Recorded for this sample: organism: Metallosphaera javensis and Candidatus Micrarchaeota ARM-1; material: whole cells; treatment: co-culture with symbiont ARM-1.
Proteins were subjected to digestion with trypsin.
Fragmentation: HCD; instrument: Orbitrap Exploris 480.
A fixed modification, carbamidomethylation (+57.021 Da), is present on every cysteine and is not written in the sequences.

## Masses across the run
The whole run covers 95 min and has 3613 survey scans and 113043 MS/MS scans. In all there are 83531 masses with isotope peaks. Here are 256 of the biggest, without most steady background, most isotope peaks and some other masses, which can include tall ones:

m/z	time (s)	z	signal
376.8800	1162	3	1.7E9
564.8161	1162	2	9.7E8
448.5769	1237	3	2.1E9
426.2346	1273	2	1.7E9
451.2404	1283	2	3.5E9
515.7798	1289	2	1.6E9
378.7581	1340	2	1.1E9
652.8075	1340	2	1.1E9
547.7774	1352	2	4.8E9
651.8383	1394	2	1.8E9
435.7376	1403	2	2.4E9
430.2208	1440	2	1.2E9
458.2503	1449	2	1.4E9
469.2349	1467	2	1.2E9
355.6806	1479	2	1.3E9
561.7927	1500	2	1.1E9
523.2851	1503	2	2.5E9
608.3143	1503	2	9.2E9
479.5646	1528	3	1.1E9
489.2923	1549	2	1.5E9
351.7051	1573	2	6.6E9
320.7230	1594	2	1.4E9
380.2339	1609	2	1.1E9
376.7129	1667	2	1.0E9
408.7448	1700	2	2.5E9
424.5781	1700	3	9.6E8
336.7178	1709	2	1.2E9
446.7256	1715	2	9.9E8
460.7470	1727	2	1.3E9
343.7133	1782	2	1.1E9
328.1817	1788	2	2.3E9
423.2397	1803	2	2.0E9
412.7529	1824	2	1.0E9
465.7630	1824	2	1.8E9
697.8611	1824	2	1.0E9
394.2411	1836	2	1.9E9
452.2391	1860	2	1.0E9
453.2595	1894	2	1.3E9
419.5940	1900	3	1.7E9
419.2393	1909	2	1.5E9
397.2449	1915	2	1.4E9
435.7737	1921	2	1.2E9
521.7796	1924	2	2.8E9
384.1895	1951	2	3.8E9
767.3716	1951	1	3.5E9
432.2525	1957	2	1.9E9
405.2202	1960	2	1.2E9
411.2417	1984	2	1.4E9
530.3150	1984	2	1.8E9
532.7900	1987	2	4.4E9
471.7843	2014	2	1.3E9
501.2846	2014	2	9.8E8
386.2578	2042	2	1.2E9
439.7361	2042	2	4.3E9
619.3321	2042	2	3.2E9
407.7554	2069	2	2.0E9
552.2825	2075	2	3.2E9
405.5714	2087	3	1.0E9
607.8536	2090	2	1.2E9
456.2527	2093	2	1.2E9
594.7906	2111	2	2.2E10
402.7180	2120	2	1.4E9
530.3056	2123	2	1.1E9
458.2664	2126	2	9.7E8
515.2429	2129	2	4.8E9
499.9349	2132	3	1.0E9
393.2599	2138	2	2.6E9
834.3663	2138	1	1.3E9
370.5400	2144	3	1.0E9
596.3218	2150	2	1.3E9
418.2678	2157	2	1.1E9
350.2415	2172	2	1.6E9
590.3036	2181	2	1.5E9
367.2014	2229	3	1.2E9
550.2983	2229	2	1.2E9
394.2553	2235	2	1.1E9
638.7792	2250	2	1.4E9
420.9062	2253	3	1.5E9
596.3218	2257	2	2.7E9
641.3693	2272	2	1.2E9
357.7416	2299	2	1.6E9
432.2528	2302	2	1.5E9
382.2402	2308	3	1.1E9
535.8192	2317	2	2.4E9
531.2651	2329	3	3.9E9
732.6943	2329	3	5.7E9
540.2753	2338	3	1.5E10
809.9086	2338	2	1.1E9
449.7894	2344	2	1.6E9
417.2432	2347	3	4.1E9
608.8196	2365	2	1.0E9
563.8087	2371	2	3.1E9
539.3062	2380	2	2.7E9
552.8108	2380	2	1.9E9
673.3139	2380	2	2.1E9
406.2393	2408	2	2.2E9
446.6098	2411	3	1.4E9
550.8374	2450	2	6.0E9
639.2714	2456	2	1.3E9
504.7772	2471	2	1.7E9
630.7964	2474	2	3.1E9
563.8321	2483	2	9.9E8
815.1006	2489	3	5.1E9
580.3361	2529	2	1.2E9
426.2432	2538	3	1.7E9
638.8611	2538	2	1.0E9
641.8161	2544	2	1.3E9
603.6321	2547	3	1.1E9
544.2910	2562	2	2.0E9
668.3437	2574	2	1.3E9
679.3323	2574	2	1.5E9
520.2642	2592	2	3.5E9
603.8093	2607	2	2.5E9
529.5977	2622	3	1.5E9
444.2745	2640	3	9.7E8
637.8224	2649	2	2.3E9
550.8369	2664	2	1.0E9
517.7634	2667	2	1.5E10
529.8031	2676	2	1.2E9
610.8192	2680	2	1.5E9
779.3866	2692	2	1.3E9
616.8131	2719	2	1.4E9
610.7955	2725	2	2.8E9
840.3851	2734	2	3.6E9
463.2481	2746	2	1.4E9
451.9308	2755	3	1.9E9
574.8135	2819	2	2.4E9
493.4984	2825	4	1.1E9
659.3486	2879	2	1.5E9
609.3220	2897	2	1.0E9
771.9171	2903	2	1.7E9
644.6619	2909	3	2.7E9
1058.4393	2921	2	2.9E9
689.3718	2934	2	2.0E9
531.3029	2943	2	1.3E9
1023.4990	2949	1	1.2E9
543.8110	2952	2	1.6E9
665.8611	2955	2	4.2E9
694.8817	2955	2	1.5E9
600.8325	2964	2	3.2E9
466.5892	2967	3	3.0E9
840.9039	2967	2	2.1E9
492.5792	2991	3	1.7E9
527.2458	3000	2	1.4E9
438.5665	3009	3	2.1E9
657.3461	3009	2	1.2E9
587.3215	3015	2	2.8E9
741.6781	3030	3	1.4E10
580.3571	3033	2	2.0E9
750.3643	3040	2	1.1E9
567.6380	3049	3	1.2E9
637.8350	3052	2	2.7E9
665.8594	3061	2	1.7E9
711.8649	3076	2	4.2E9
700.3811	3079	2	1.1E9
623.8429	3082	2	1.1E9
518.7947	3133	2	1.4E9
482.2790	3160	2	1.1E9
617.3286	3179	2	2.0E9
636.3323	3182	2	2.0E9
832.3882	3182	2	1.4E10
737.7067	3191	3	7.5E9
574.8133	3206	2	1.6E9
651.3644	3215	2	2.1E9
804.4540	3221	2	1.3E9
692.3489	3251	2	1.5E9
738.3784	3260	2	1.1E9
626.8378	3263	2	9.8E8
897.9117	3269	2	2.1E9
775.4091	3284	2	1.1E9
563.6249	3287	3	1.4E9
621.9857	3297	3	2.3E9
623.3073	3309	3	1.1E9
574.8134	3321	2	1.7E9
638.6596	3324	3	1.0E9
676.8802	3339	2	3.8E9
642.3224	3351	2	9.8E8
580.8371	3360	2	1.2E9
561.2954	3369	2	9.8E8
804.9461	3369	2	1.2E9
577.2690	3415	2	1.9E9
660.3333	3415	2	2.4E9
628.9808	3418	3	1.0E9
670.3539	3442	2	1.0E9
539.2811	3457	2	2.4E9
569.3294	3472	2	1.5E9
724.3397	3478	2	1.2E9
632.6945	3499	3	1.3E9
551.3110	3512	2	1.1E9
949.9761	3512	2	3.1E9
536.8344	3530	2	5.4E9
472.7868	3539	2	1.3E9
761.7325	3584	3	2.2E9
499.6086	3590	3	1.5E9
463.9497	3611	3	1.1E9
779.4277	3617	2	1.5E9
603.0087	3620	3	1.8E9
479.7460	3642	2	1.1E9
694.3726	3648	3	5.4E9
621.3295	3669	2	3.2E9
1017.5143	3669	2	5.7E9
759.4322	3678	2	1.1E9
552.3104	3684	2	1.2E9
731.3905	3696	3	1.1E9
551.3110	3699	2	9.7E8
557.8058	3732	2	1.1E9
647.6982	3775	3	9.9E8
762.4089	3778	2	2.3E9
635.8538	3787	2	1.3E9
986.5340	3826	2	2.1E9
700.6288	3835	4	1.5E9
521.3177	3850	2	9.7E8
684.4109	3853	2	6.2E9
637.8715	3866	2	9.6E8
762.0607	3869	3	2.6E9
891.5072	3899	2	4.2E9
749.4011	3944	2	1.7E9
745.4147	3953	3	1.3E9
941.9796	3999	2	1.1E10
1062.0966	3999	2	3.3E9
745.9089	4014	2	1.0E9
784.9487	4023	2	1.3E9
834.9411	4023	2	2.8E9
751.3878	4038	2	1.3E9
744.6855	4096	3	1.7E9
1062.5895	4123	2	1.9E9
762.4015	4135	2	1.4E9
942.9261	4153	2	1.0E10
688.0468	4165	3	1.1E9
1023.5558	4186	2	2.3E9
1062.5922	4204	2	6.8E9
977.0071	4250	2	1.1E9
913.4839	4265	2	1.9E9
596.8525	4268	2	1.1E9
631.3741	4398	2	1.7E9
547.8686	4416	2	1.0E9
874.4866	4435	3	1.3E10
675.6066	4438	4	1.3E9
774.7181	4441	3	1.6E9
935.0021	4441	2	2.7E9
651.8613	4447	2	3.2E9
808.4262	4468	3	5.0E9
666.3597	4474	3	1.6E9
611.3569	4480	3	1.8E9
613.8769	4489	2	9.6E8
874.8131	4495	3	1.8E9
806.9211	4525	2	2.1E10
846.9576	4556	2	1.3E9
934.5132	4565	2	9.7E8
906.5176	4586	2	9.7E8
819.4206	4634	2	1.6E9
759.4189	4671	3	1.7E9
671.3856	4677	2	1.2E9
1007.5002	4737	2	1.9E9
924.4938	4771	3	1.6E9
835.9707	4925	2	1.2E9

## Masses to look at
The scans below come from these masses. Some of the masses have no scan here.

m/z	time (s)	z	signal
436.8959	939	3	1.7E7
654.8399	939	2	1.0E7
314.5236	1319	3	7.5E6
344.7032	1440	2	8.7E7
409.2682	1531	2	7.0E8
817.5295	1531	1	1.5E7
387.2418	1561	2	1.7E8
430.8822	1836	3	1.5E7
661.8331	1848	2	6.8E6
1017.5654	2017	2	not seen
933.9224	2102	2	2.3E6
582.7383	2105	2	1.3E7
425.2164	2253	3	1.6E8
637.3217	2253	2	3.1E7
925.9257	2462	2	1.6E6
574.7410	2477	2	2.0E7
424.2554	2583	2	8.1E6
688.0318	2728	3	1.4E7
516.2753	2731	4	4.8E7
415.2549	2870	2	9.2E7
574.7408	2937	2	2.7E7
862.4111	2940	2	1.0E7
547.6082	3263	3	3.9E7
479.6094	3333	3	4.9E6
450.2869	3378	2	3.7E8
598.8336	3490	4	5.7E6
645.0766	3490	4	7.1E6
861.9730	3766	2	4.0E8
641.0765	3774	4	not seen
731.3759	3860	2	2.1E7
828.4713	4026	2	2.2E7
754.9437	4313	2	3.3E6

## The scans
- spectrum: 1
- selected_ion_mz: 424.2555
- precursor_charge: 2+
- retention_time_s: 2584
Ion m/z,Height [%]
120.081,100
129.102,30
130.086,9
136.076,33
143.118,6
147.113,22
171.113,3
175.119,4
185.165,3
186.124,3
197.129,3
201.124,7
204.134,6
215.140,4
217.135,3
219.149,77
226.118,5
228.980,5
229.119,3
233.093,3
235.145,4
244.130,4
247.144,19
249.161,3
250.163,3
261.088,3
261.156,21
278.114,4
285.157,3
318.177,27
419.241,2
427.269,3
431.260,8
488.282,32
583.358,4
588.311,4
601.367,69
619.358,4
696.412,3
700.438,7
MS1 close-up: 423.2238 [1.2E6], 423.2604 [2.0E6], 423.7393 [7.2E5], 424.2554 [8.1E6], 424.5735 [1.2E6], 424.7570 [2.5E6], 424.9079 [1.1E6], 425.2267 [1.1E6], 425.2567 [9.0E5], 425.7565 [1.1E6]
Possible sequences:
1. FVLGIGGGK (0.99)
Annotated peaks: {"147.11": "y1+", "204.13": "y2+", "261.16": "y3+", "318.18": "y4+", "431.26": "y5+", "488.28": "y6+", "601.37": "y7+", "700.44": "y8+", "247.14": "b2+", "129.10": "y1-H2O+", "130.09": "y1-NH3+", "186.12": "y2-H2O+", "244.13": "y3-NH3+", "219.15": "a2+", "143.12": "internal-LG-CO", "171.11": "internal-LG", "285.16": "internal-GIGG", "120.08": "immonium F"}

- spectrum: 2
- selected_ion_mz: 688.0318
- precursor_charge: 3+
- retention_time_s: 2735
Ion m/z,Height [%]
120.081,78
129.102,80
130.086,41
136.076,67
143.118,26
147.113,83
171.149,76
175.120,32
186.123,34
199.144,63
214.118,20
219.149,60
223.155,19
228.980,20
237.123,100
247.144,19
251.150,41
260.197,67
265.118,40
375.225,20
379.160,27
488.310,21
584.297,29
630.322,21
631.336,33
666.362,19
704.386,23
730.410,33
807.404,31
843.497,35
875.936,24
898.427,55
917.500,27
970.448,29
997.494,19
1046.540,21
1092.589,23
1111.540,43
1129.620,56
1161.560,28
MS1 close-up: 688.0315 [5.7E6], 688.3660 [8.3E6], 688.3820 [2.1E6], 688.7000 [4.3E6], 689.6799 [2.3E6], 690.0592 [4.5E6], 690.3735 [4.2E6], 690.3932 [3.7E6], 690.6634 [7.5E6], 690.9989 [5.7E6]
Possible sequences:
1. VIVHLTTHDEGGVTDLDLK (0.98)
Annotated peaks: {"147.11": "y1+", "260.20": "y2+", "375.23": "y3+", "488.31": "y4+", "704.39": "y6+", "917.50": "y9+", "1046.54": "y10+", "1161.56": "y11+", "807.40": "y15++", "875.94": "y16++", "584.30": "y16+++", "630.32": "b12++", "129.10": "y1-H2O+", "130.09": "y1-NH3+", "214.12": "internal-GGV"}

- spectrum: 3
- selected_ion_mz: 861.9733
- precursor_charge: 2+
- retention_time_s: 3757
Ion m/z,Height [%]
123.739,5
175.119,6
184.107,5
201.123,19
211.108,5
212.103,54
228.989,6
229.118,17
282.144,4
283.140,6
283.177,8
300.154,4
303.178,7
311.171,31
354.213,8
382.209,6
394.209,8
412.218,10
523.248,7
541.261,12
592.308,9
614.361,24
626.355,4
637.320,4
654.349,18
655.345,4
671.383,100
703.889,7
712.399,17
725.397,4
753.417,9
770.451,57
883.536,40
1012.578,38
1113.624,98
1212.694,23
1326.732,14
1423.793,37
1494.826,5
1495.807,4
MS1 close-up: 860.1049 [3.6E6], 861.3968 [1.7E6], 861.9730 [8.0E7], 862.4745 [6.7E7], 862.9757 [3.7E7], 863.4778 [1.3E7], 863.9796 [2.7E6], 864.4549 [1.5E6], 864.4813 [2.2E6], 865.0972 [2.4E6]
Possible sequences:
1. EVAPNVTELVGPTLGAR (0.99)
Annotated peaks: {"175.12": "y1+", "303.18": "y3+", "614.36": "y6+", "671.38": "y7+", "770.45": "y8+", "883.54": "y9+", "1012.58": "y10+", "1113.62": "y11+", "1212.69": "y12+", "1326.73": "y13+", "1423.79": "y14+", "712.40": "y14++", "1494.83": "y15+", "229.12": "b2+", "300.15": "b3+", "703.89": "y14-NH3++", "211.11": "b2-H2O+", "282.14": "b3-H2O+", "592.31": "b6-H2O+", "201.12": "a2+", "184.11": "internal-PN-CO", "212.10": "internal-PN", "283.14": "internal-APN", "311.17": "internal-PNV", "382.21": "internal-VAPN", "412.22": "internal-PNVT", "541.26": "internal-PNVTE", "654.35": "internal-PNVTEL"}

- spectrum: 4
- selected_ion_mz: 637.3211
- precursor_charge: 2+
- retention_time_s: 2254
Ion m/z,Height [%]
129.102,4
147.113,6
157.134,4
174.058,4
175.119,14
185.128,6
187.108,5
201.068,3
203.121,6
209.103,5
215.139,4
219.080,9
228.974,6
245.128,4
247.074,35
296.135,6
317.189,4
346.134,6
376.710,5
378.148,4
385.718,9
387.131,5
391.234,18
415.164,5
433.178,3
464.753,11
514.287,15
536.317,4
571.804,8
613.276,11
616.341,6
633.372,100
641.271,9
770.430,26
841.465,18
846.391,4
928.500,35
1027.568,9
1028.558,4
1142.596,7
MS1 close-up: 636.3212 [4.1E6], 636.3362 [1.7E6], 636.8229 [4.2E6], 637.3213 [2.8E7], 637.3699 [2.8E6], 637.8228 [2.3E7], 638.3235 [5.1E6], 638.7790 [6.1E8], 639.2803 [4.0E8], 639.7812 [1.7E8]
Possible sequences:
1. MDVSAHPFTIR (0.99)
Annotated peaks: {"175.12": "y1+", "536.32": "y4+", "633.37": "y5+", "317.19": "y5++", "770.43": "y6+", "385.72": "y6++", "841.47": "y7+", "928.50": "y8+", "464.75": "y8++", "1027.57": "y9+", "514.29": "y9++", "1142.60": "y10+", "571.80": "y10++", "247.07": "b2+", "433.18": "b4+", "641.27": "b6+", "616.34": "y5-NH3+", "376.71": "y6-H2O++", "415.16": "b4-H2O+", "219.08": "a2+", "613.28": "a6+", "187.11": "internal-VS", "209.10": "internal-AH", "215.14": "internal-TI", "245.13": "internal-PF", "296.14": "internal-SAH"}

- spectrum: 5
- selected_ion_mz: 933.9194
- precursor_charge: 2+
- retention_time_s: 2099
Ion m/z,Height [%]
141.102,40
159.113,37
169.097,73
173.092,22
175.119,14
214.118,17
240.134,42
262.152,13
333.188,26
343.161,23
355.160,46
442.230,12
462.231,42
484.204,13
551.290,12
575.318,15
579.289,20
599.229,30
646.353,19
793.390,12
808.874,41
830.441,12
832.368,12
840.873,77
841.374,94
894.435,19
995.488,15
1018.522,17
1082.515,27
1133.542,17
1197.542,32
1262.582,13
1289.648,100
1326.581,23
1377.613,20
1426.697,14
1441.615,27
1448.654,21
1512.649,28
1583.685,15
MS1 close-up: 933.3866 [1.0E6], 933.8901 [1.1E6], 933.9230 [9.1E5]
Possible sequences:
1. SVPAADEDSTTM[+15.9949]AIEASR (0.99)
Annotated peaks: {"175.12": "y1+", "262.15": "y2+", "333.19": "y3+", "462.23": "y4+", "575.32": "y5+", "646.35": "y6+", "793.39": "y7+", "894.44": "y8+", "995.49": "y9+", "1082.52": "y10+", "1197.54": "y11+", "1326.58": "y12+", "1441.62": "y13+", "1512.65": "y14+", "1583.69": "y15+", "840.87": "y16++", "830.44": "y8-CH4SO+", "1018.52": "y10-CH4SO+", "1133.54": "y11-CH4SO+", "1262.58": "y12-CH4SO+", "1377.61": "y13-CH4SO+", "1448.65": "y14-CH4SO+", "808.87": "y16-CH4SO++", "169.10": "b2-H2O+", "159.11": "a2+", "240.13": "internal-PAA", "355.16": "internal-PAAD", "484.20": "internal-PAADE", "599.23": "internal-PAADED", "841.37": "y16++ 13C"}

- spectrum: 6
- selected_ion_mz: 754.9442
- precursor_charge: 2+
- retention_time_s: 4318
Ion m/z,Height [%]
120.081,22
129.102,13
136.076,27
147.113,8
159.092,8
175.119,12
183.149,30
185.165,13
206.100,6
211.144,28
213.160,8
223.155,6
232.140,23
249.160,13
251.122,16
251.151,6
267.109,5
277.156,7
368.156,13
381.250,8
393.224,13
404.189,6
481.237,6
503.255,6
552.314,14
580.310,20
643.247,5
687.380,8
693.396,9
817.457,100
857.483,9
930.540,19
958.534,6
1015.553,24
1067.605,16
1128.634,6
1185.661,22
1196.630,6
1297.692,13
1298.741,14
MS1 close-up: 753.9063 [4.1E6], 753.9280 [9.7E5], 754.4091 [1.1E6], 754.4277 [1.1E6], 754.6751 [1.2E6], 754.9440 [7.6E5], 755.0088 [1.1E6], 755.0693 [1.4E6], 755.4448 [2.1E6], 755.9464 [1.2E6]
Possible sequences:
1. PLLGLGTGIAIVGDGR (0.99)
Annotated peaks: {"175.12": "y1+", "232.14": "y2+", "404.19": "y4+", "503.26": "y5+", "687.38": "y7+", "857.48": "y9+", "958.53": "y10+", "1015.55": "y11+", "1128.63": "y12+", "1185.66": "y13+", "1298.74": "y14+", "211.14": "b2+", "381.25": "b4+", "183.15": "a2+"}

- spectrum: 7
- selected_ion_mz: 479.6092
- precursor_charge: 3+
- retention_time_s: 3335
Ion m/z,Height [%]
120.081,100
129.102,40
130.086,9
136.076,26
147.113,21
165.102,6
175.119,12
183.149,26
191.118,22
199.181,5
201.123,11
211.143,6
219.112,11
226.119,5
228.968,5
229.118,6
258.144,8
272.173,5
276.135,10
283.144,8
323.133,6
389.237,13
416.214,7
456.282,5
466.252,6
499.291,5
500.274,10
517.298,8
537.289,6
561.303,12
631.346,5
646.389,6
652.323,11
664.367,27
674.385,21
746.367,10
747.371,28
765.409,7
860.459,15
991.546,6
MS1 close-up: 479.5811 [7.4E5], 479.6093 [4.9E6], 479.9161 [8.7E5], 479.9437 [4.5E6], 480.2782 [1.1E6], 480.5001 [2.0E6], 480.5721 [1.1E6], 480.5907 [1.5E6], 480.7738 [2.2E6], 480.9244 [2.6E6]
Possible sequences:
1. AFVKDLVFQLEK (0.99)
Annotated peaks: {"147.11": "y1+", "389.24": "y3+", "517.30": "y4+", "664.37": "y5+", "991.55": "y8+", "219.11": "b2+", "561.30": "b5+", "674.39": "b6+", "129.10": "y1-H2O+", "130.09": "y1-NH3+", "258.14": "y2-H2O+", "499.29": "y4-H2O+", "500.27": "y4-NH3+", "191.12": "a2+", "646.39": "a6+", "201.12": "internal-DL-CO", "229.12": "internal-DL", "276.14": "internal-FQ", "456.28": "internal-VKDL", "120.08": "immonium F"}

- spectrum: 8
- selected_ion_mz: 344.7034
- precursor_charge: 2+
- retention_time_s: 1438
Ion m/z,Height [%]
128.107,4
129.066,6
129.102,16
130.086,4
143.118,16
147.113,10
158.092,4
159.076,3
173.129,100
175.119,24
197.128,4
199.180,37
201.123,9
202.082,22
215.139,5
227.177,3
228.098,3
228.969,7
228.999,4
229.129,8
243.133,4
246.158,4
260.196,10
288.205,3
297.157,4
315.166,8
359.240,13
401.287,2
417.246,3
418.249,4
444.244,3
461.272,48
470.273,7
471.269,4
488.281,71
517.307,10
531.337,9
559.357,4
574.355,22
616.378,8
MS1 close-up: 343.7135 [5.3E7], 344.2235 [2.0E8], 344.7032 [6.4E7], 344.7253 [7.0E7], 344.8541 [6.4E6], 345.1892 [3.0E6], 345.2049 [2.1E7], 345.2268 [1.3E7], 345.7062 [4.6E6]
Possible sequences:
1. SAGVNIK (0.70)
Annotated peaks: {"147.11": "y1+", "260.20": "y2+", "159.08": "b2+", "315.17": "b4+", "129.10": "y1-H2O+", "130.09": "y1-NH3+", "297.16": "b4-H2O+"}

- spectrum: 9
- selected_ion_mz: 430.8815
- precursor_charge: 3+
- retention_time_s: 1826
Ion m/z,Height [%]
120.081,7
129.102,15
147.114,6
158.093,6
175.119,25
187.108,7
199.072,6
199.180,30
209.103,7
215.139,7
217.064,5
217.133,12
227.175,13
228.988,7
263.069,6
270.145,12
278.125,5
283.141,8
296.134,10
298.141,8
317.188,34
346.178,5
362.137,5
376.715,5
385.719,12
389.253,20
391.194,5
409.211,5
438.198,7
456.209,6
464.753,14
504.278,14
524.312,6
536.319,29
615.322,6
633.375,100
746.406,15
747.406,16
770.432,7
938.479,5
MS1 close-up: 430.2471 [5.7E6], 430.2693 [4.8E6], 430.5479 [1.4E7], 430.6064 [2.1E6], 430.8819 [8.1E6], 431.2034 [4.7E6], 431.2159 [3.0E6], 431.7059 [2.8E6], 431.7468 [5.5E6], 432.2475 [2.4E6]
Possible sequences:
1. M[+15.9949]DVSAHPFTIR picked at isotope +1 (0.99)
Annotated peaks: {"175.12": "y1+", "389.25": "y3+", "536.32": "y4+", "633.38": "y5+", "317.19": "y5++", "770.43": "y6+", "385.72": "y6++", "464.75": "y8++", "263.07": "b2+", "362.14": "b3+", "158.09": "y1-NH3+", "376.72": "y6-H2O++", "199.07": "b2-CH4SO+", "298.14": "b3-CH4SO+", "456.21": "b5-CH4SO+", "187.11": "internal-VS", "209.10": "internal-AH", "215.14": "internal-TI", "278.13": "internal-SAH-H2O", "296.13": "internal-SAH", "346.18": "internal-PFT", "120.08": "immonium F"}

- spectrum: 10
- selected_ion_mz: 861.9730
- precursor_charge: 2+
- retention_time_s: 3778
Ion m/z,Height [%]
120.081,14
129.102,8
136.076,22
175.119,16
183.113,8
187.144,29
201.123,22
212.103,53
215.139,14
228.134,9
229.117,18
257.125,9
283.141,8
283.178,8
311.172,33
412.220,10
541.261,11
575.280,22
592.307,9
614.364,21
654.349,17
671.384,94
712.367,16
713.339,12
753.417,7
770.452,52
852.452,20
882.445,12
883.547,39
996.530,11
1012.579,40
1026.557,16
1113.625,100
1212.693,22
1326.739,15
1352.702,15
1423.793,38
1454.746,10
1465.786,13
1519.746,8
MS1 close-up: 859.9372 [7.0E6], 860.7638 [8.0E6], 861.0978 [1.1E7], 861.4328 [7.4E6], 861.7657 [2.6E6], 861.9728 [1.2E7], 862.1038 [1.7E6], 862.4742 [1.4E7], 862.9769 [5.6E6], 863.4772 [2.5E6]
Same precursor as scan 3 and at about the same time. Recurring here: that scan's y6+, y7+, y8+, y10+, y11+, y12+, y13+ and y14+.
Possible sequences:
1. EVAPNVTELVGPTLGAR (0.99)
Annotated peaks: {"175.12": "y1+", "614.36": "y6+", "671.38": "y7+", "770.45": "y8+", "1012.58": "y10+", "1113.63": "y11+", "1212.69": "y12+", "1326.74": "y13+", "1423.79": "y14+", "229.12": "b2+", "592.31": "b6-H2O+", "201.12": "a2+", "187.14": "internal-TL-CO", "212.10": "internal-PN", "215.14": "internal-TL", "283.14": "internal-APN", "311.17": "internal-PNV", "412.22": "internal-PNVT", "541.26": "internal-PNVTE", "654.35": "internal-PNVTEL"}

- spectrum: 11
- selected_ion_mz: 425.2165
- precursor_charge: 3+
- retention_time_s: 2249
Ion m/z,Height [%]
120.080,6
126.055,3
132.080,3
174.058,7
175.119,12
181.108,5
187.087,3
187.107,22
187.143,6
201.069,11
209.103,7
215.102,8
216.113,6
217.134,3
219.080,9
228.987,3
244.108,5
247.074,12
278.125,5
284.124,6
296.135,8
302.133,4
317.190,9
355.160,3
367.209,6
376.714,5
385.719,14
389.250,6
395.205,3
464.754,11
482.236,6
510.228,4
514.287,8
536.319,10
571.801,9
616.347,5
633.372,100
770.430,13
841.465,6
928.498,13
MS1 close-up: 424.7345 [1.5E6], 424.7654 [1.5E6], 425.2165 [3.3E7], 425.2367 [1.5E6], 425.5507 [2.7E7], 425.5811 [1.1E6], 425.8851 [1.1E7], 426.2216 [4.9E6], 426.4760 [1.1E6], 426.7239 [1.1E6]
The same neutral mass as scan 4, at another charge and at about the same time. Recurring here: that scan's y5++, y6+, y6++, y7+, y8+, y8++, y9++ and y10++.
Possible sequences:
1. MDVSAHPFTIR (0.99)
Annotated peaks: {"175.12": "y1+", "389.25": "y3+", "536.32": "y4+", "633.37": "y5+", "317.19": "y5++", "770.43": "y6+", "385.72": "y6++", "841.47": "y7+", "928.50": "y8+", "464.75": "y8++", "514.29": "y9++", "571.80": "y10++", "247.07": "b2+", "616.35": "y5-NH3+", "376.71": "y6-H2O++", "219.08": "a2+", "181.11": "internal-AH-CO", "187.11": "internal-VS", "209.10": "internal-AH", "215.10": "internal-DV", "278.13": "internal-SAH-H2O", "284.12": "internal-DVS-H2O", "296.14": "internal-SAH", "302.13": "internal-DVS", "395.21": "internal-VSAH", "120.08": "immonium F"}

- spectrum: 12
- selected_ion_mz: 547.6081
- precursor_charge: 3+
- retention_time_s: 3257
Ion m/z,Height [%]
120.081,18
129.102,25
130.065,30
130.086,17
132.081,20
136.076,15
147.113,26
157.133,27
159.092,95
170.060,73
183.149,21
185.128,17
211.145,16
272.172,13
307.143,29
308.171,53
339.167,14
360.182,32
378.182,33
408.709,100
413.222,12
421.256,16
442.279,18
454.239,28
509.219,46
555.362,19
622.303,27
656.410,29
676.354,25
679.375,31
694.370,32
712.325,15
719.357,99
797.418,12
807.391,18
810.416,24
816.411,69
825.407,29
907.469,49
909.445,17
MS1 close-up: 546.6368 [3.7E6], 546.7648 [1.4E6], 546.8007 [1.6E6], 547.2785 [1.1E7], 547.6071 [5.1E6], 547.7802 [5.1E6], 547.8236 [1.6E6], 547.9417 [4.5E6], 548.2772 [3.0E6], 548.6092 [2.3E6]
Possible sequences:
1. IGHIWSMPPLMACK (0.99)
Annotated peaks: {"147.11": "y1+", "307.14": "y2+", "378.18": "y3+", "509.22": "y4+", "622.30": "y5+", "719.36": "y6+", "360.18": "y6++", "816.41": "y7+", "408.71": "y7++", "308.17": "b3+", "421.26": "b4+", "694.37": "b6+", "825.41": "b7+", "129.10": "y1-H2O+", "130.09": "y1-NH3+", "676.35": "b6-H2O+", "807.39": "b7-H2O+", "183.15": "internal-PL-CO", "211.15": "internal-PL", "413.22": "internal-PLMA", "159.09": "immonium W"}

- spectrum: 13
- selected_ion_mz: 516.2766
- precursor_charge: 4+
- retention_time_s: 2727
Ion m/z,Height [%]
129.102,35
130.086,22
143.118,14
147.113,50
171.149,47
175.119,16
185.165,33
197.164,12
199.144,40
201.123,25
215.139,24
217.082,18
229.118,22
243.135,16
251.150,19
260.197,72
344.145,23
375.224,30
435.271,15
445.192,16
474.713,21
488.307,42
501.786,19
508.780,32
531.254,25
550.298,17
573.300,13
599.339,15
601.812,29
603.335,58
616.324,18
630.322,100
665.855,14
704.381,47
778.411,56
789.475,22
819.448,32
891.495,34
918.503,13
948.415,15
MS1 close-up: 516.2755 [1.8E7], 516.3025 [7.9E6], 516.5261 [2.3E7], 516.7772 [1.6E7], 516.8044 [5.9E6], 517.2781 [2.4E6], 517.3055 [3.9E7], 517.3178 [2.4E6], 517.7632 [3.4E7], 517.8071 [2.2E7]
Same neutral mass as scan 2, at another charge and at about the same time. Recurring here: that scan's b12++, y1+, y2+, y3+, y4+ and y6+.
Possible sequences:
1. VIVHLTTHDEGGVTDLDLK (0.98)
Annotated peaks: {"147.11": "y1+", "260.20": "y2+", "375.22": "y3+", "488.31": "y4+", "603.34": "y5+", "704.38": "y6+", "508.78": "b9++", "573.30": "b10++", "601.81": "b11++", "630.32": "b12++", "129.10": "y1-H2O+", "130.09": "y1-NH3+", "185.17": "a2+", "201.12": "internal-VT", "215.14": "internal-LT", "217.08": "internal-TD", "229.12": "internal-DL", "251.15": "internal-HL", "344.15": "internal-DLD", "445.19": "internal-TDLD"}

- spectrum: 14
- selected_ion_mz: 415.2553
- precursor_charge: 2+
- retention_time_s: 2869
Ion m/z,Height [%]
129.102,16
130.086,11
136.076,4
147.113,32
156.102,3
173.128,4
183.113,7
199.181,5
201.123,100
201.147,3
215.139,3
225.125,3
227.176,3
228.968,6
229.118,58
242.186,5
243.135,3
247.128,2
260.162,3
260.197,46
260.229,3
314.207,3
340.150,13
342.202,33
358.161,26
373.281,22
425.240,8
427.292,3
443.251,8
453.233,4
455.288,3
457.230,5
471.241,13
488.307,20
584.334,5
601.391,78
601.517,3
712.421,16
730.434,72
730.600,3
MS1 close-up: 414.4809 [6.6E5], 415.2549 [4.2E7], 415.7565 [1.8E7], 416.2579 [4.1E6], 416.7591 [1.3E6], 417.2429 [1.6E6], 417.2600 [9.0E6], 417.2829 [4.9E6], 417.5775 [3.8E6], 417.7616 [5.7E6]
Possible sequences:
1. VEIDLIK (0.90)
Annotated peaks: {"147.11": "y1+", "260.20": "y2+", "373.28": "y3+", "488.31": "y4+", "601.39": "y5+", "730.43": "y6+", "229.12": "b2+", "342.20": "b3+", "457.23": "b4+", "129.10": "y1-H2O+", "130.09": "y1-NH3+", "242.19": "y2-H2O+", "712.42": "y6-H2O+", "201.12": "a2+", "314.21": "a3+", "199.18": "internal-LI-CO", "215.14": "internal-EI-CO", "225.13": "internal-EI-H2O", "227.18": "internal-LI", "243.14": "internal-EI", "340.15": "internal-EID-H2O", "358.16": "internal-EID", "455.29": "internal-IDLI", "471.24": "internal-EIDL"}

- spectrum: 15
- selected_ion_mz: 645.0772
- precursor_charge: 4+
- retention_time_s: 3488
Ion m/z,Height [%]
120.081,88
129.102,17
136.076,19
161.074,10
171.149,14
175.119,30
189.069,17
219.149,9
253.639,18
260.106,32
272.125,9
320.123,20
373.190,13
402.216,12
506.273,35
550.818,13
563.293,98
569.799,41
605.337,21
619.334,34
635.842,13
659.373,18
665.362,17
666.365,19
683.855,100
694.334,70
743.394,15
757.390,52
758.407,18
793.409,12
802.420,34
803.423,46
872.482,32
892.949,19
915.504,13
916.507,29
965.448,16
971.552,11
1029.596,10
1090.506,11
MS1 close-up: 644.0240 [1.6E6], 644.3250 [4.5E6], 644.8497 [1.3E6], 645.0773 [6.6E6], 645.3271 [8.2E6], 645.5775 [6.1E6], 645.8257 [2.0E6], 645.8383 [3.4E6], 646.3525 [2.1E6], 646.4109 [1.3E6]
Possible sequences:
1. LLQK[+14.0157]HLDM[+15.9949]EVEFVGDVMGPYAR (0.20)
2. LLQKHLD[+14.0157]M[+15.9949]EVEFVGDVMGPYAR (0.10)
3. LLQKHLDM[+15.9949]E[+14.0157]VEFVGDVMGPYAR (0.05)
Annotated peaks (first sequence): {"175.12": "y1+", "506.27": "y4+", "253.64": "y4++", "563.29": "y5+", "694.33": "y6+", "793.41": "y7+", "965.45": "y9+", "569.80": "b9++", "619.33": "b10++", "683.86": "b11++", "757.39": "b12++", "892.95": "b15++", "161.07": "internal-MG-CO", "189.07": "internal-MG", "272.13": "internal-VGD", "120.08": "immonium F", "136.08": "immonium Y"}

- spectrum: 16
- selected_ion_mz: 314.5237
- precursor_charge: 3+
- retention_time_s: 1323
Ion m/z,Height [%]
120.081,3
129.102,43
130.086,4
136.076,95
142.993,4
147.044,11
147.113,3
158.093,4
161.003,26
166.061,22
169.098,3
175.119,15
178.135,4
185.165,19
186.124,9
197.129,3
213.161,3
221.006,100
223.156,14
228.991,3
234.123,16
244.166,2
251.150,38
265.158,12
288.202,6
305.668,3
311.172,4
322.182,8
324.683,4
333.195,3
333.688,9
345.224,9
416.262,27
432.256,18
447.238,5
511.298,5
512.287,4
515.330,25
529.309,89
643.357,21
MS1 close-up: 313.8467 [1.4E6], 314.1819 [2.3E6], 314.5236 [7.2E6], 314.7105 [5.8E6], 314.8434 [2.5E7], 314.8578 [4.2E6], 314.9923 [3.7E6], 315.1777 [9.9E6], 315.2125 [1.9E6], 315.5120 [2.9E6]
Possible sequences:
1. IGKPVNWK (0.80)
Annotated peaks: {"147.11": "y1+", "333.20": "y2+", "447.24": "y3+", "643.36": "y5+", "322.18": "y5++", "129.10": "y1-H2O+", "130.09": "y1-NH3+"}

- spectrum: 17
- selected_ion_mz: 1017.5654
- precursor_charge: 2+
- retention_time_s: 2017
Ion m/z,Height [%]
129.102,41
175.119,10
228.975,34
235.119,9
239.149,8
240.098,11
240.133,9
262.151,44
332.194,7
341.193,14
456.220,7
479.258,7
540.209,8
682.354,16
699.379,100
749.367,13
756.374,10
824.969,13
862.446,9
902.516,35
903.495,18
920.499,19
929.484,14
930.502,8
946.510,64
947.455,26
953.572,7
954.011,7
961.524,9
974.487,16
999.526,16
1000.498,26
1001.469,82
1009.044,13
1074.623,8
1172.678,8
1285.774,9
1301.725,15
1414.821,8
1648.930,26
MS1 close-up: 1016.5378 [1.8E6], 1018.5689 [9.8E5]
Possible sequences:
1. [+42.0106]-SQKPHLNLIVIGHVDHGK (0.99)
Annotated peaks: {"341.19": "y3+", "456.22": "y4+", "749.37": "y7+", "862.45": "y8+", "961.52": "y9+", "1074.62": "y10+", "1301.73": "y12+", "1414.82": "y13+", "1648.93": "y15+", "824.97": "y15++", "1172.68": "b10+", "1285.77": "b11+", "129.10": "y1-H2O+", "240.10": "b2-H2O+", "1009.04": "precursor-NH3++"}

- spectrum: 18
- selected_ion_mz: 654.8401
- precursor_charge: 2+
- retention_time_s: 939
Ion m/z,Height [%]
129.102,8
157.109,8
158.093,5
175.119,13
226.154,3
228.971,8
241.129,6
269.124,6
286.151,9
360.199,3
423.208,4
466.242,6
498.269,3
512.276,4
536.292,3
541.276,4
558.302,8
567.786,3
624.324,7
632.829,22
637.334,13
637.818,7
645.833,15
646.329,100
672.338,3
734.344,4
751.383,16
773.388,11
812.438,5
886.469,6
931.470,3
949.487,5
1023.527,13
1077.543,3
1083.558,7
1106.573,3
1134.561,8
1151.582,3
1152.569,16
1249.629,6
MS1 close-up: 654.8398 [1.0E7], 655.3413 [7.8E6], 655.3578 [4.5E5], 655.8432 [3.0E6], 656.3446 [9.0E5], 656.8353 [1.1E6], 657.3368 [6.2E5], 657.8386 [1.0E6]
Possible sequences:
1. REHLTNPTQGR (0.99)
Annotated peaks: {"175.12": "y1+", "360.20": "y3+", "558.30": "y5+", "672.34": "y6+", "773.39": "y7+", "886.47": "y8+", "1023.53": "y9+", "512.28": "y9++", "1152.57": "y10+", "286.15": "b2+", "423.21": "b3+", "536.29": "b4+", "637.33": "b5+", "751.38": "b6+", "949.49": "b8+", "1077.54": "b9+", "1134.56": "b10+", "567.79": "b10++", "157.11": "y1-H2O+", "158.09": "y1-NH3+", "541.28": "y5-NH3+", "269.12": "b2-NH3+", "734.34": "b6-NH3+", "931.47": "b8-H2O+", "466.24": "b8-H2O++", "1106.57": "a10+", "645.83": "precursor-H2O++", "646.33": "precursor-NH3++"}

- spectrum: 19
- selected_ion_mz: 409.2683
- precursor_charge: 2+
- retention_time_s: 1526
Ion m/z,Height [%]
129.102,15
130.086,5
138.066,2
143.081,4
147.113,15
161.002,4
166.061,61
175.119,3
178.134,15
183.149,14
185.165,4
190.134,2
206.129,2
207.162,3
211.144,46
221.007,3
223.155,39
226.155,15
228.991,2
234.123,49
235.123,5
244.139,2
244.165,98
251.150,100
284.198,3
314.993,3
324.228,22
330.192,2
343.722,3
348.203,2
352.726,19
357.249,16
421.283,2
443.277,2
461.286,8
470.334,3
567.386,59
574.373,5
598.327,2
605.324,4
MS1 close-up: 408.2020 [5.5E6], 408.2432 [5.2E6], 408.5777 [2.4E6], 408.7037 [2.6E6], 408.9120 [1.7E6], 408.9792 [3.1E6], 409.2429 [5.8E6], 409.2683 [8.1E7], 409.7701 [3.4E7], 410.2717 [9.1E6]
Possible sequences:
1. LHPLLPK (0.99)
Annotated peaks: {"147.11": "y1+", "244.17": "y2+", "357.25": "y3+", "470.33": "y4+", "567.39": "y5+", "284.20": "y5++", "352.73": "y6++", "251.15": "b2+", "348.20": "b3+", "461.29": "b4+", "574.37": "b5+", "129.10": "y1-H2O+", "130.09": "y1-NH3+", "226.16": "y2-H2O+", "330.19": "b3-H2O+", "443.28": "b4-H2O+", "223.16": "a2+", "183.15": "internal-PL-CO", "211.14": "internal-PL", "324.23": "internal-PLL", "421.28": "internal-PLLP"}

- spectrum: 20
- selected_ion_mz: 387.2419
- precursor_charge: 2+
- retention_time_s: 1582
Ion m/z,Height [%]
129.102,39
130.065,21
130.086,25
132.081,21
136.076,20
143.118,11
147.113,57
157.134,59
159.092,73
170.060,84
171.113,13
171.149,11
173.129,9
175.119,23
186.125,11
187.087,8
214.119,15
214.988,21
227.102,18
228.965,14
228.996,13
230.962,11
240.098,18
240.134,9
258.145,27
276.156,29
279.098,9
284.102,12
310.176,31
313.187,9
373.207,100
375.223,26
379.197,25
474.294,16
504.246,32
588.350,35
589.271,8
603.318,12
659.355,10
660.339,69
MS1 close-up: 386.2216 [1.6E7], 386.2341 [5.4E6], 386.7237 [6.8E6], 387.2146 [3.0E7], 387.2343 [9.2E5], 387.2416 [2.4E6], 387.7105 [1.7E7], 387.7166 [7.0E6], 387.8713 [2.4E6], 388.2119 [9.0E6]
Possible sequences: no reliable match

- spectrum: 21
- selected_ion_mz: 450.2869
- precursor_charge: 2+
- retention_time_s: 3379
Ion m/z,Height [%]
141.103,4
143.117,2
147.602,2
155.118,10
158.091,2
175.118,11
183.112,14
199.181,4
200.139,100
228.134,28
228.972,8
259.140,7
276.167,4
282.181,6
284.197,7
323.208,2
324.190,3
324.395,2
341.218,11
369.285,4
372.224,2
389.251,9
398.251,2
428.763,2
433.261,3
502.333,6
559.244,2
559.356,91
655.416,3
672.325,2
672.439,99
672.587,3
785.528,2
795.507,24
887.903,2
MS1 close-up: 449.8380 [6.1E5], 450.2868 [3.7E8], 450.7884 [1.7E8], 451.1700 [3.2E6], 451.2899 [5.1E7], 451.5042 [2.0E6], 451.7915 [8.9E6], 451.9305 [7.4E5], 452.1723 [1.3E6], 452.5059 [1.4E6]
Possible sequences:
1. NLLGIITR (0.99)
Annotated peaks: {"175.12": "y1+", "276.17": "y2+", "389.25": "y3+", "502.33": "y4+", "559.36": "y5+", "672.44": "y6+", "785.53": "y7+", "228.13": "b2+", "341.22": "b3+", "158.09": "y1-NH3+", "259.14": "y2-NH3+", "372.22": "y3-NH3+", "655.42": "y6-NH3+", "323.21": "b3-H2O+", "324.19": "b3-NH3+", "200.14": "a2+", "284.20": "internal-LLG"}

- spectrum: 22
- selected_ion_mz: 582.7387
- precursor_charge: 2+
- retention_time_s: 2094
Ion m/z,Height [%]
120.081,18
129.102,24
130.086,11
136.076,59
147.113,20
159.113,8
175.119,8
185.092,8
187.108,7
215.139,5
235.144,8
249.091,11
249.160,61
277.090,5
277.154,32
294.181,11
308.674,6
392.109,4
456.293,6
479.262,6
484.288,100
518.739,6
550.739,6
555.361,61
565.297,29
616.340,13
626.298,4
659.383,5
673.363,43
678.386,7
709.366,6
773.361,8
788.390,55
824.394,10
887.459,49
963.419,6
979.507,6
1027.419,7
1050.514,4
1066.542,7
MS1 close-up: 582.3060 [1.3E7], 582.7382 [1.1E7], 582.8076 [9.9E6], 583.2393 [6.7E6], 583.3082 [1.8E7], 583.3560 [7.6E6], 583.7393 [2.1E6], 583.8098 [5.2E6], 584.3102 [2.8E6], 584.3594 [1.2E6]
Possible sequences:
1. M[+15.9949]EDFM[+15.9949]NAFK (0.99)
Annotated peaks: {"147.11": "y1+", "294.18": "y2+", "479.26": "y4+", "626.30": "y5+", "773.36": "y6+", "277.09": "b2+", "392.11": "b3+", "129.10": "y1-H2O+", "130.09": "y1-NH3+", "277.15": "y2-NH3+", "709.37": "y6-CH4SO+", "824.39": "y7-CH4SO+", "249.09": "a2+", "550.74": "precursor-CH4SO++", "120.08": "immonium F"}
Probably co-isolated: VSSDVLPGYTK, 2+, precursor 583.31. Ions: b2+ 187.11, y5+ 565.30, y6+ 678.39, y9+ 979.51, y10+ 1066.54

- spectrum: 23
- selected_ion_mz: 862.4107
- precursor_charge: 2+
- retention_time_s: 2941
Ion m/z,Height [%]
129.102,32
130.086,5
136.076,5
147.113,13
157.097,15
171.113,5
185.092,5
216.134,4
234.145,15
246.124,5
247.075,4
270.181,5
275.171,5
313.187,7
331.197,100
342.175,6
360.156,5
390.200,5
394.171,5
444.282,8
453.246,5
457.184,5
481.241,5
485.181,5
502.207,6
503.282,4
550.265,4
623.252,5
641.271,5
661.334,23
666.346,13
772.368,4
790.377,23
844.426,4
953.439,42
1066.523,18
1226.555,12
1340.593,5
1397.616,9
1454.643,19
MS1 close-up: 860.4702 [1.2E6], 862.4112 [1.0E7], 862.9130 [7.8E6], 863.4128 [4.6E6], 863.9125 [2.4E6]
Possible sequences:
1. GVLGGNCLYEGCIPSK (0.99)
Annotated peaks: {"147.11": "y1+", "234.15": "y2+", "331.20": "y3+", "444.28": "y4+", "661.33": "y6+", "790.38": "y7+", "953.44": "y8+", "1066.52": "y9+", "1226.56": "y10+", "1340.59": "y11+", "1397.62": "y12+", "1454.64": "y13+", "157.10": "b2+", "270.18": "b3+", "130.09": "y1-NH3+", "216.13": "y2-H2O+", "313.19": "y3-H2O+", "772.37": "y7-H2O+", "481.24": "b6-NH3+", "641.27": "b7-NH3+", "129.10": "a2+", "171.11": "internal-LG", "185.09": "internal-PS", "342.18": "internal-LGGN", "136.08": "immonium Y"}

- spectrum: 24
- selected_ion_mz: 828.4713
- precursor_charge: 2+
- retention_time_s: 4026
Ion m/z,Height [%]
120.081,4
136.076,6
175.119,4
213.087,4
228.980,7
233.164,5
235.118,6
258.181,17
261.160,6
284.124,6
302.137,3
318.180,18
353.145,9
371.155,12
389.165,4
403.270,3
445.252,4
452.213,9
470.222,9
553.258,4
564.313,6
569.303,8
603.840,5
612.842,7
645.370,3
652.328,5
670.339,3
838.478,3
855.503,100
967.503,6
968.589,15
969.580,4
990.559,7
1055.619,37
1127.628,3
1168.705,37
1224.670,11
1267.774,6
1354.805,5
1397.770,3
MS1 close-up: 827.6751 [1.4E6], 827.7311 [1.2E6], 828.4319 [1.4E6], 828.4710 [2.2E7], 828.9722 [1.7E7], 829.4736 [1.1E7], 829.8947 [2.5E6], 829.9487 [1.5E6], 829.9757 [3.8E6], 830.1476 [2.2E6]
Possible sequences:
1. ETASVLSIPLTVGGGVR (0.99)
Annotated peaks: {"175.12": "y1+", "445.25": "y5+", "645.37": "y7+", "855.50": "y9+", "968.59": "y10+", "1055.62": "y11+", "1168.71": "y12+", "1267.77": "y13+", "1354.81": "y14+", "302.14": "b3+", "389.17": "b4+", "838.48": "y9-NH3+", "213.09": "b2-H2O+", "284.12": "b3-H2O+", "371.16": "b4-H2O+", "470.22": "b5-H2O+", "670.34": "b7-H2O+"}

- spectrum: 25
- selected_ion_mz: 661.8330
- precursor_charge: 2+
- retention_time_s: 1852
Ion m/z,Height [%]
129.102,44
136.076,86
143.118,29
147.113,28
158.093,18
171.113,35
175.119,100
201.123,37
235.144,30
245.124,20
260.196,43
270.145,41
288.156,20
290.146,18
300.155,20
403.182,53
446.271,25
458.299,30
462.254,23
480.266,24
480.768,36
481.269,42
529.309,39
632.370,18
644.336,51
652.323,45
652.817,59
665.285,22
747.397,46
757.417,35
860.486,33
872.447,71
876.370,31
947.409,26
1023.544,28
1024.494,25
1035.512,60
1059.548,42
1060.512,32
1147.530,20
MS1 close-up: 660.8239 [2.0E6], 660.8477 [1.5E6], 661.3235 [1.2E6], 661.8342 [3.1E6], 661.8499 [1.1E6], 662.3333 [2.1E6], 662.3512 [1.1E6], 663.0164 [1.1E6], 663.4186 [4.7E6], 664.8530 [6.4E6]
Possible sequences:
1. SSLYDLDERPK (0.98)
Annotated peaks: {"147.11": "y1+", "529.31": "y4+", "644.34": "y5+", "757.42": "y6+", "872.45": "y7+", "1035.51": "y8+", "288.16": "b3+", "129.10": "y1-H2O+", "270.15": "b3-H2O+", "136.08": "immonium Y"}

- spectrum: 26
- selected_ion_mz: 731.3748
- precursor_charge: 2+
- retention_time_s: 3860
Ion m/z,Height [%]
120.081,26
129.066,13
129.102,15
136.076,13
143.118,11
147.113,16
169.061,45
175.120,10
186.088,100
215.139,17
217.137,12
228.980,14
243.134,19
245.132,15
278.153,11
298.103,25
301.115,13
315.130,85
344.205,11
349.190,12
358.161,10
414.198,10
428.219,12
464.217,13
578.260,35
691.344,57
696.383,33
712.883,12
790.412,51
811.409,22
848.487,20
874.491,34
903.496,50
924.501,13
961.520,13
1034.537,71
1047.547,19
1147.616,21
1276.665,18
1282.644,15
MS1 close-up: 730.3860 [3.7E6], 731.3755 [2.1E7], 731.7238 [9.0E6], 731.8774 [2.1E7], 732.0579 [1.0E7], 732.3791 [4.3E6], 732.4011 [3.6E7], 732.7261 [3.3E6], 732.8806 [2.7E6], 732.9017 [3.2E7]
Possible sequences:
1. GQEIMLVINDAMK (0.99)
Annotated peaks: {"147.11": "y1+", "278.15": "y2+", "349.19": "y3+", "464.22": "y4+", "578.26": "y5+", "691.34": "y6+", "790.41": "y7+", "903.50": "y8+", "1034.54": "y9+", "1147.62": "y10+", "1276.67": "y11+", "186.09": "b2+", "315.13": "b3+", "428.22": "b4+", "129.10": "y1-H2O+", "169.06": "b2-NH3+", "298.10": "b3-NH3+", "215.14": "internal-EI-CO", "217.14": "internal-IM-CO", "243.13": "internal-EI", "245.13": "internal-IM", "301.12": "internal-NDA", "414.20": "internal-INDA"}

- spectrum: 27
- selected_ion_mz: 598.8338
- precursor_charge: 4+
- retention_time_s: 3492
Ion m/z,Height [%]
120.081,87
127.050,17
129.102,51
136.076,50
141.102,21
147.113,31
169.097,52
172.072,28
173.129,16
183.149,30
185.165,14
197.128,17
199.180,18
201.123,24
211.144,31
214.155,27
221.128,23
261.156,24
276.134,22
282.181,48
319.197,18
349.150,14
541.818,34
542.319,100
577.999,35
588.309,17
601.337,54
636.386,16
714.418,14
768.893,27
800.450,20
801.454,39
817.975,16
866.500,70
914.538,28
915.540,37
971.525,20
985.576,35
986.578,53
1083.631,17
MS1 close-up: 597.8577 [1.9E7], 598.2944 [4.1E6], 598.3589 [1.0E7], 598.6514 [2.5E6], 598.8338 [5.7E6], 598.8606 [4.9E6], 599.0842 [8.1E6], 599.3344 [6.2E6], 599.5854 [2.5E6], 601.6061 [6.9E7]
Possible sequences:
1. GNTFQIPDELVKDK[+14.0157]YVLVATK (0.10)
2. GNTFQIPDELVK[+14.0157]DKYVLVATK (0.10)
3. GNTFQIPDELVKD[+14.0157]KYVLVATK (0.05)
4. GNTFQIPD[+14.0157]ELVKDKYVLVATK (0.05)
Annotated peaks (first sequence): {"147.11": "y1+", "319.20": "y3+", "817.98": "y14++", "866.50": "y15++", "578.00": "y15+++", "172.07": "b2+", "588.31": "b15+++", "129.10": "y1-H2O+", "201.12": "y4-NH3++", "914.54": "y16-NH3++", "120.08": "immonium F", "136.08": "immonium Y"}

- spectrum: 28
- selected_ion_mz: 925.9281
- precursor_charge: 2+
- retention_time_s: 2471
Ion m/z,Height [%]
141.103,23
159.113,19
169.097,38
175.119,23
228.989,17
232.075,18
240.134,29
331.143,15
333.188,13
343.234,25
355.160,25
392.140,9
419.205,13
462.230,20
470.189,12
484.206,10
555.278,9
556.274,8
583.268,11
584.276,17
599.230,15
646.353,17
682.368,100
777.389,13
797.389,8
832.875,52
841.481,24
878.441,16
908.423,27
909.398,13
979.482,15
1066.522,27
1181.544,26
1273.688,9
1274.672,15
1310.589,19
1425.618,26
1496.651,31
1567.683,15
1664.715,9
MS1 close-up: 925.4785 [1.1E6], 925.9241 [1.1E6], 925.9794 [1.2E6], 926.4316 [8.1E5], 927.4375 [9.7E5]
Against scan 5, the neutral mass is about 15.98 Da lighter. The peaks in common include scan 5's y1+, y3+, y4+ and y6+. Shifted by that mass: scan 5's y8+ to 878.44, y10+ to 1066.52, y11+ to 1181.54, y12+ to 1310.59, y13+ to 1425.62.
Possible sequences:
1. SVPAADEDSTTMAIEASR (0.99)
Annotated peaks: {"175.12": "y1+", "333.19": "y3+", "462.23": "y4+", "646.35": "y6+", "777.39": "y7+", "878.44": "y8+", "979.48": "y9+", "1066.52": "y10+", "1181.54": "y11+", "1310.59": "y12+", "1425.62": "y13+", "1496.65": "y14+", "1567.68": "y15+", "832.88": "y16++", "169.10": "b2-H2O+", "159.11": "a2+", "240.13": "internal-PAA", "355.16": "internal-PAAD", "484.21": "internal-PAADE", "599.23": "internal-PAADED"}

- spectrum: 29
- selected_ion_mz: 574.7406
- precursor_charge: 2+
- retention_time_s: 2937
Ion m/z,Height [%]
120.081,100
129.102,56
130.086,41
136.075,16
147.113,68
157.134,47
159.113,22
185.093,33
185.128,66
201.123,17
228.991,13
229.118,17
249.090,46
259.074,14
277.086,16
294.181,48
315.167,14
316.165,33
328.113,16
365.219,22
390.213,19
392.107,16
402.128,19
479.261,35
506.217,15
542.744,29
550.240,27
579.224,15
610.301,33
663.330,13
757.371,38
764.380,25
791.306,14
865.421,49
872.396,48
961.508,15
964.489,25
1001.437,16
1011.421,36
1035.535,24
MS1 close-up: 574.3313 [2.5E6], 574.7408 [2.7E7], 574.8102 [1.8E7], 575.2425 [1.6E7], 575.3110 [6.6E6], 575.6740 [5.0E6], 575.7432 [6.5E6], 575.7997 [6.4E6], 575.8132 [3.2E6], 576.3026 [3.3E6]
Relative to scan 22, the neutral mass is about 16.00 Da lighter. Shared peaks include that scan's b2+, b3+, y1+, y2+ and y4+. Shifted by that mass: scan 22's y5+ to 610.30, y6+ to 757.37.
Possible sequences:
1. M[+15.9949]EDFMNAFK (0.99)
Annotated peaks: {"147.11": "y1+", "294.18": "y2+", "365.22": "y3+", "479.26": "y4+", "610.30": "y5+", "757.37": "y6+", "872.40": "y7+", "1001.44": "y8+", "277.09": "b2+", "392.11": "b3+", "129.10": "y1-H2O+", "130.09": "y1-NH3+", "259.07": "b2-H2O+", "328.11": "b3-CH4SO+", "791.31": "b7-CH4SO+", "249.09": "a2+", "542.74": "precursor-CH4SO++", "120.08": "immonium F"}

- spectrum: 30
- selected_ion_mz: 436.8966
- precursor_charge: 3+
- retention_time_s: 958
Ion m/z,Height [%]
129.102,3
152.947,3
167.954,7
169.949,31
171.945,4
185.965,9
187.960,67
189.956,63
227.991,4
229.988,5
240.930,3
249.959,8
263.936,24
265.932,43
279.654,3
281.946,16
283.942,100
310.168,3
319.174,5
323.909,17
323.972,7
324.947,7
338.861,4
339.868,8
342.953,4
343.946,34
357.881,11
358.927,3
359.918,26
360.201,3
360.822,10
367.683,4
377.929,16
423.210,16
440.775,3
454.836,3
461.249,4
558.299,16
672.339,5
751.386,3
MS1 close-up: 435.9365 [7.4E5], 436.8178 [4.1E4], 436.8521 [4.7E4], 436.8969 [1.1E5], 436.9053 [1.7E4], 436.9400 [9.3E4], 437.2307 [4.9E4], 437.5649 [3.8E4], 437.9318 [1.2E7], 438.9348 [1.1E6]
Same neutral mass as scan 18, at another charge and at about the same time. Shared peaks include that scan's b3+, b6+, y3+, y5+ and y6+.
Possible sequences:
1. REHLTNPTQGR (0.90)
Annotated peaks: {"360.20": "y3+", "461.25": "y4+", "558.30": "y5+", "279.65": "y5++", "672.34": "y6+", "423.21": "b3+", "319.17": "b5++", "751.39": "b6+", "310.17": "b5-H2O++", "367.68": "b6-NH3++"}

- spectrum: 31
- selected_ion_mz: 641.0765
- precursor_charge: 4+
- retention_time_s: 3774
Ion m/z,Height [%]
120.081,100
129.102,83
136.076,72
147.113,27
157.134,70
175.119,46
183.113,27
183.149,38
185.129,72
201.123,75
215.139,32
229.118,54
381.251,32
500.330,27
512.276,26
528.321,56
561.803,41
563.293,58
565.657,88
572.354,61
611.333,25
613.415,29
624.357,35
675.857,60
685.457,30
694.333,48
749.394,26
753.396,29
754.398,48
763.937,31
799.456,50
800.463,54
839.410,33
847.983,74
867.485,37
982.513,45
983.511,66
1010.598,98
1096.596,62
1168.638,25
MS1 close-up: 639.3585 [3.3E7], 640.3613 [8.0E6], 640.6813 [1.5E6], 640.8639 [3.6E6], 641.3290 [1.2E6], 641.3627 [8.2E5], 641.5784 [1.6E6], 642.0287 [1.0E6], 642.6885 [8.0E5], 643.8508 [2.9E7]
Possible sequences:
1. LLQK[+14.0157]HLDMEVEFVGDVMGPYAR (0.20)
2. LLQKHLD[+14.0157]MEVEFVGDVMGPYAR (0.10)
3. LLQKHLDME[+14.0157]VEFVGDVMGPYAR (0.05)
Annotated peaks (first sequence): {"175.12": "y1+", "563.29": "y5+", "694.33": "y6+", "561.80": "b9++", "611.33": "b10++", "675.86": "b11++", "749.39": "b12++", "120.08": "immonium F", "136.08": "immonium Y"}

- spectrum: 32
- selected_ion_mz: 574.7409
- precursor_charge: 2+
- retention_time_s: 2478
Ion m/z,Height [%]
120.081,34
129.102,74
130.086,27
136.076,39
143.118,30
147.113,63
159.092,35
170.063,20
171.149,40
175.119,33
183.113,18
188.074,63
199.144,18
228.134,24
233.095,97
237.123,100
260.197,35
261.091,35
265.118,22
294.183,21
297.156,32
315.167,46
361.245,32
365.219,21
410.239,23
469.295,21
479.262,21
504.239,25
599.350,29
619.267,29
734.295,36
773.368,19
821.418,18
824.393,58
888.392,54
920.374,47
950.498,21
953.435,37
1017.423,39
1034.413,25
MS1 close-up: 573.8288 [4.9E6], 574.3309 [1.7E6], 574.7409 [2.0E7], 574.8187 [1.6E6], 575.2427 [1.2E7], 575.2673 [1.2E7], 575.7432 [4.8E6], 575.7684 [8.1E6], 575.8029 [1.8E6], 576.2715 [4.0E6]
Same precursor as scan 29, but 8 min earlier. A modification may sit on another residue here, which would move the fragments between the two sites. The peaks in common include scan 29's y1+, y2+, y3+ and y4+.
Possible sequences:
1. MEDFM[+15.9949]NAFK (0.99)
Annotated peaks: {"147.11": "y1+", "294.18": "y2+", "365.22": "y3+", "479.26": "y4+", "773.37": "y6+", "888.39": "y7+", "261.09": "b2+", "129.10": "y1-H2O+", "130.09": "y1-NH3+", "824.39": "y7-CH4SO+", "953.44": "y8-CH4SO+", "233.10": "a2+", "120.08": "immonium F"}

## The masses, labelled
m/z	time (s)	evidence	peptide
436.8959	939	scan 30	REHLTNPTQGR
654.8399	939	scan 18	REHLTNPTQGR
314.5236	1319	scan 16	IGKPVNWK (uncertain)
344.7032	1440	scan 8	SAGVNIK (uncertain)
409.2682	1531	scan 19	LHPLLPK
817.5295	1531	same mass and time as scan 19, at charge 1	LHPLLPK
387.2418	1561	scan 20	not assigned
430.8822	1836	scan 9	M[+15.9949]DVSAHPFTIR picked at isotope +1
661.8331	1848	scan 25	SSLYDLDERPK
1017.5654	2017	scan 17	[+42.0106]-SQKPHLNLIVIGHVDHGK
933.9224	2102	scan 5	SVPAADEDSTTM[+15.9949]AIEASR
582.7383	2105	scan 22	M[+15.9949]EDFM[+15.9949]NAFK
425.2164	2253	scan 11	MDVSAHPFTIR
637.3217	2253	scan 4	MDVSAHPFTIR
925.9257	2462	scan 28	SVPAADEDSTTMAIEASR
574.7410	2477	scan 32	MEDFM[+15.9949]NAFK
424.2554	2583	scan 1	FVLGIGGGK
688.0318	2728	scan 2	VIVHLTTHDEGGVTDLDLK
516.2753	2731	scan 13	VIVHLTTHDEGGVTDLDLK
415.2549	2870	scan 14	VEIDLIK
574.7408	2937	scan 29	M[+15.9949]EDFMNAFK
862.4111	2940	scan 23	GVLGGNCLYEGCIPSK
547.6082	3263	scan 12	IGHIWSMPPLMACK
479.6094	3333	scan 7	AFVKDLVFQLEK
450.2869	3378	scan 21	NLLGIITR
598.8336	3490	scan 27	GNTFQIPDELVKDK[+14.0157]YVLVATK (only a guess)
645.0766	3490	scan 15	LLQK[+14.0157]HLDM[+15.9949]EVEFVGDVMGPYAR (only a guess)
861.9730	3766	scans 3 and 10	EVAPNVTELVGPTLGAR
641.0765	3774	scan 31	LLQK[+14.0157]HLDMEVEFVGDVMGPYAR (only a guess)
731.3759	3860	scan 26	GQEIMLVINDAMK
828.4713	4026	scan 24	ETASVLSIPLTVGGGVR
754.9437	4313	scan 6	PLLGLGTGIAIVGDGR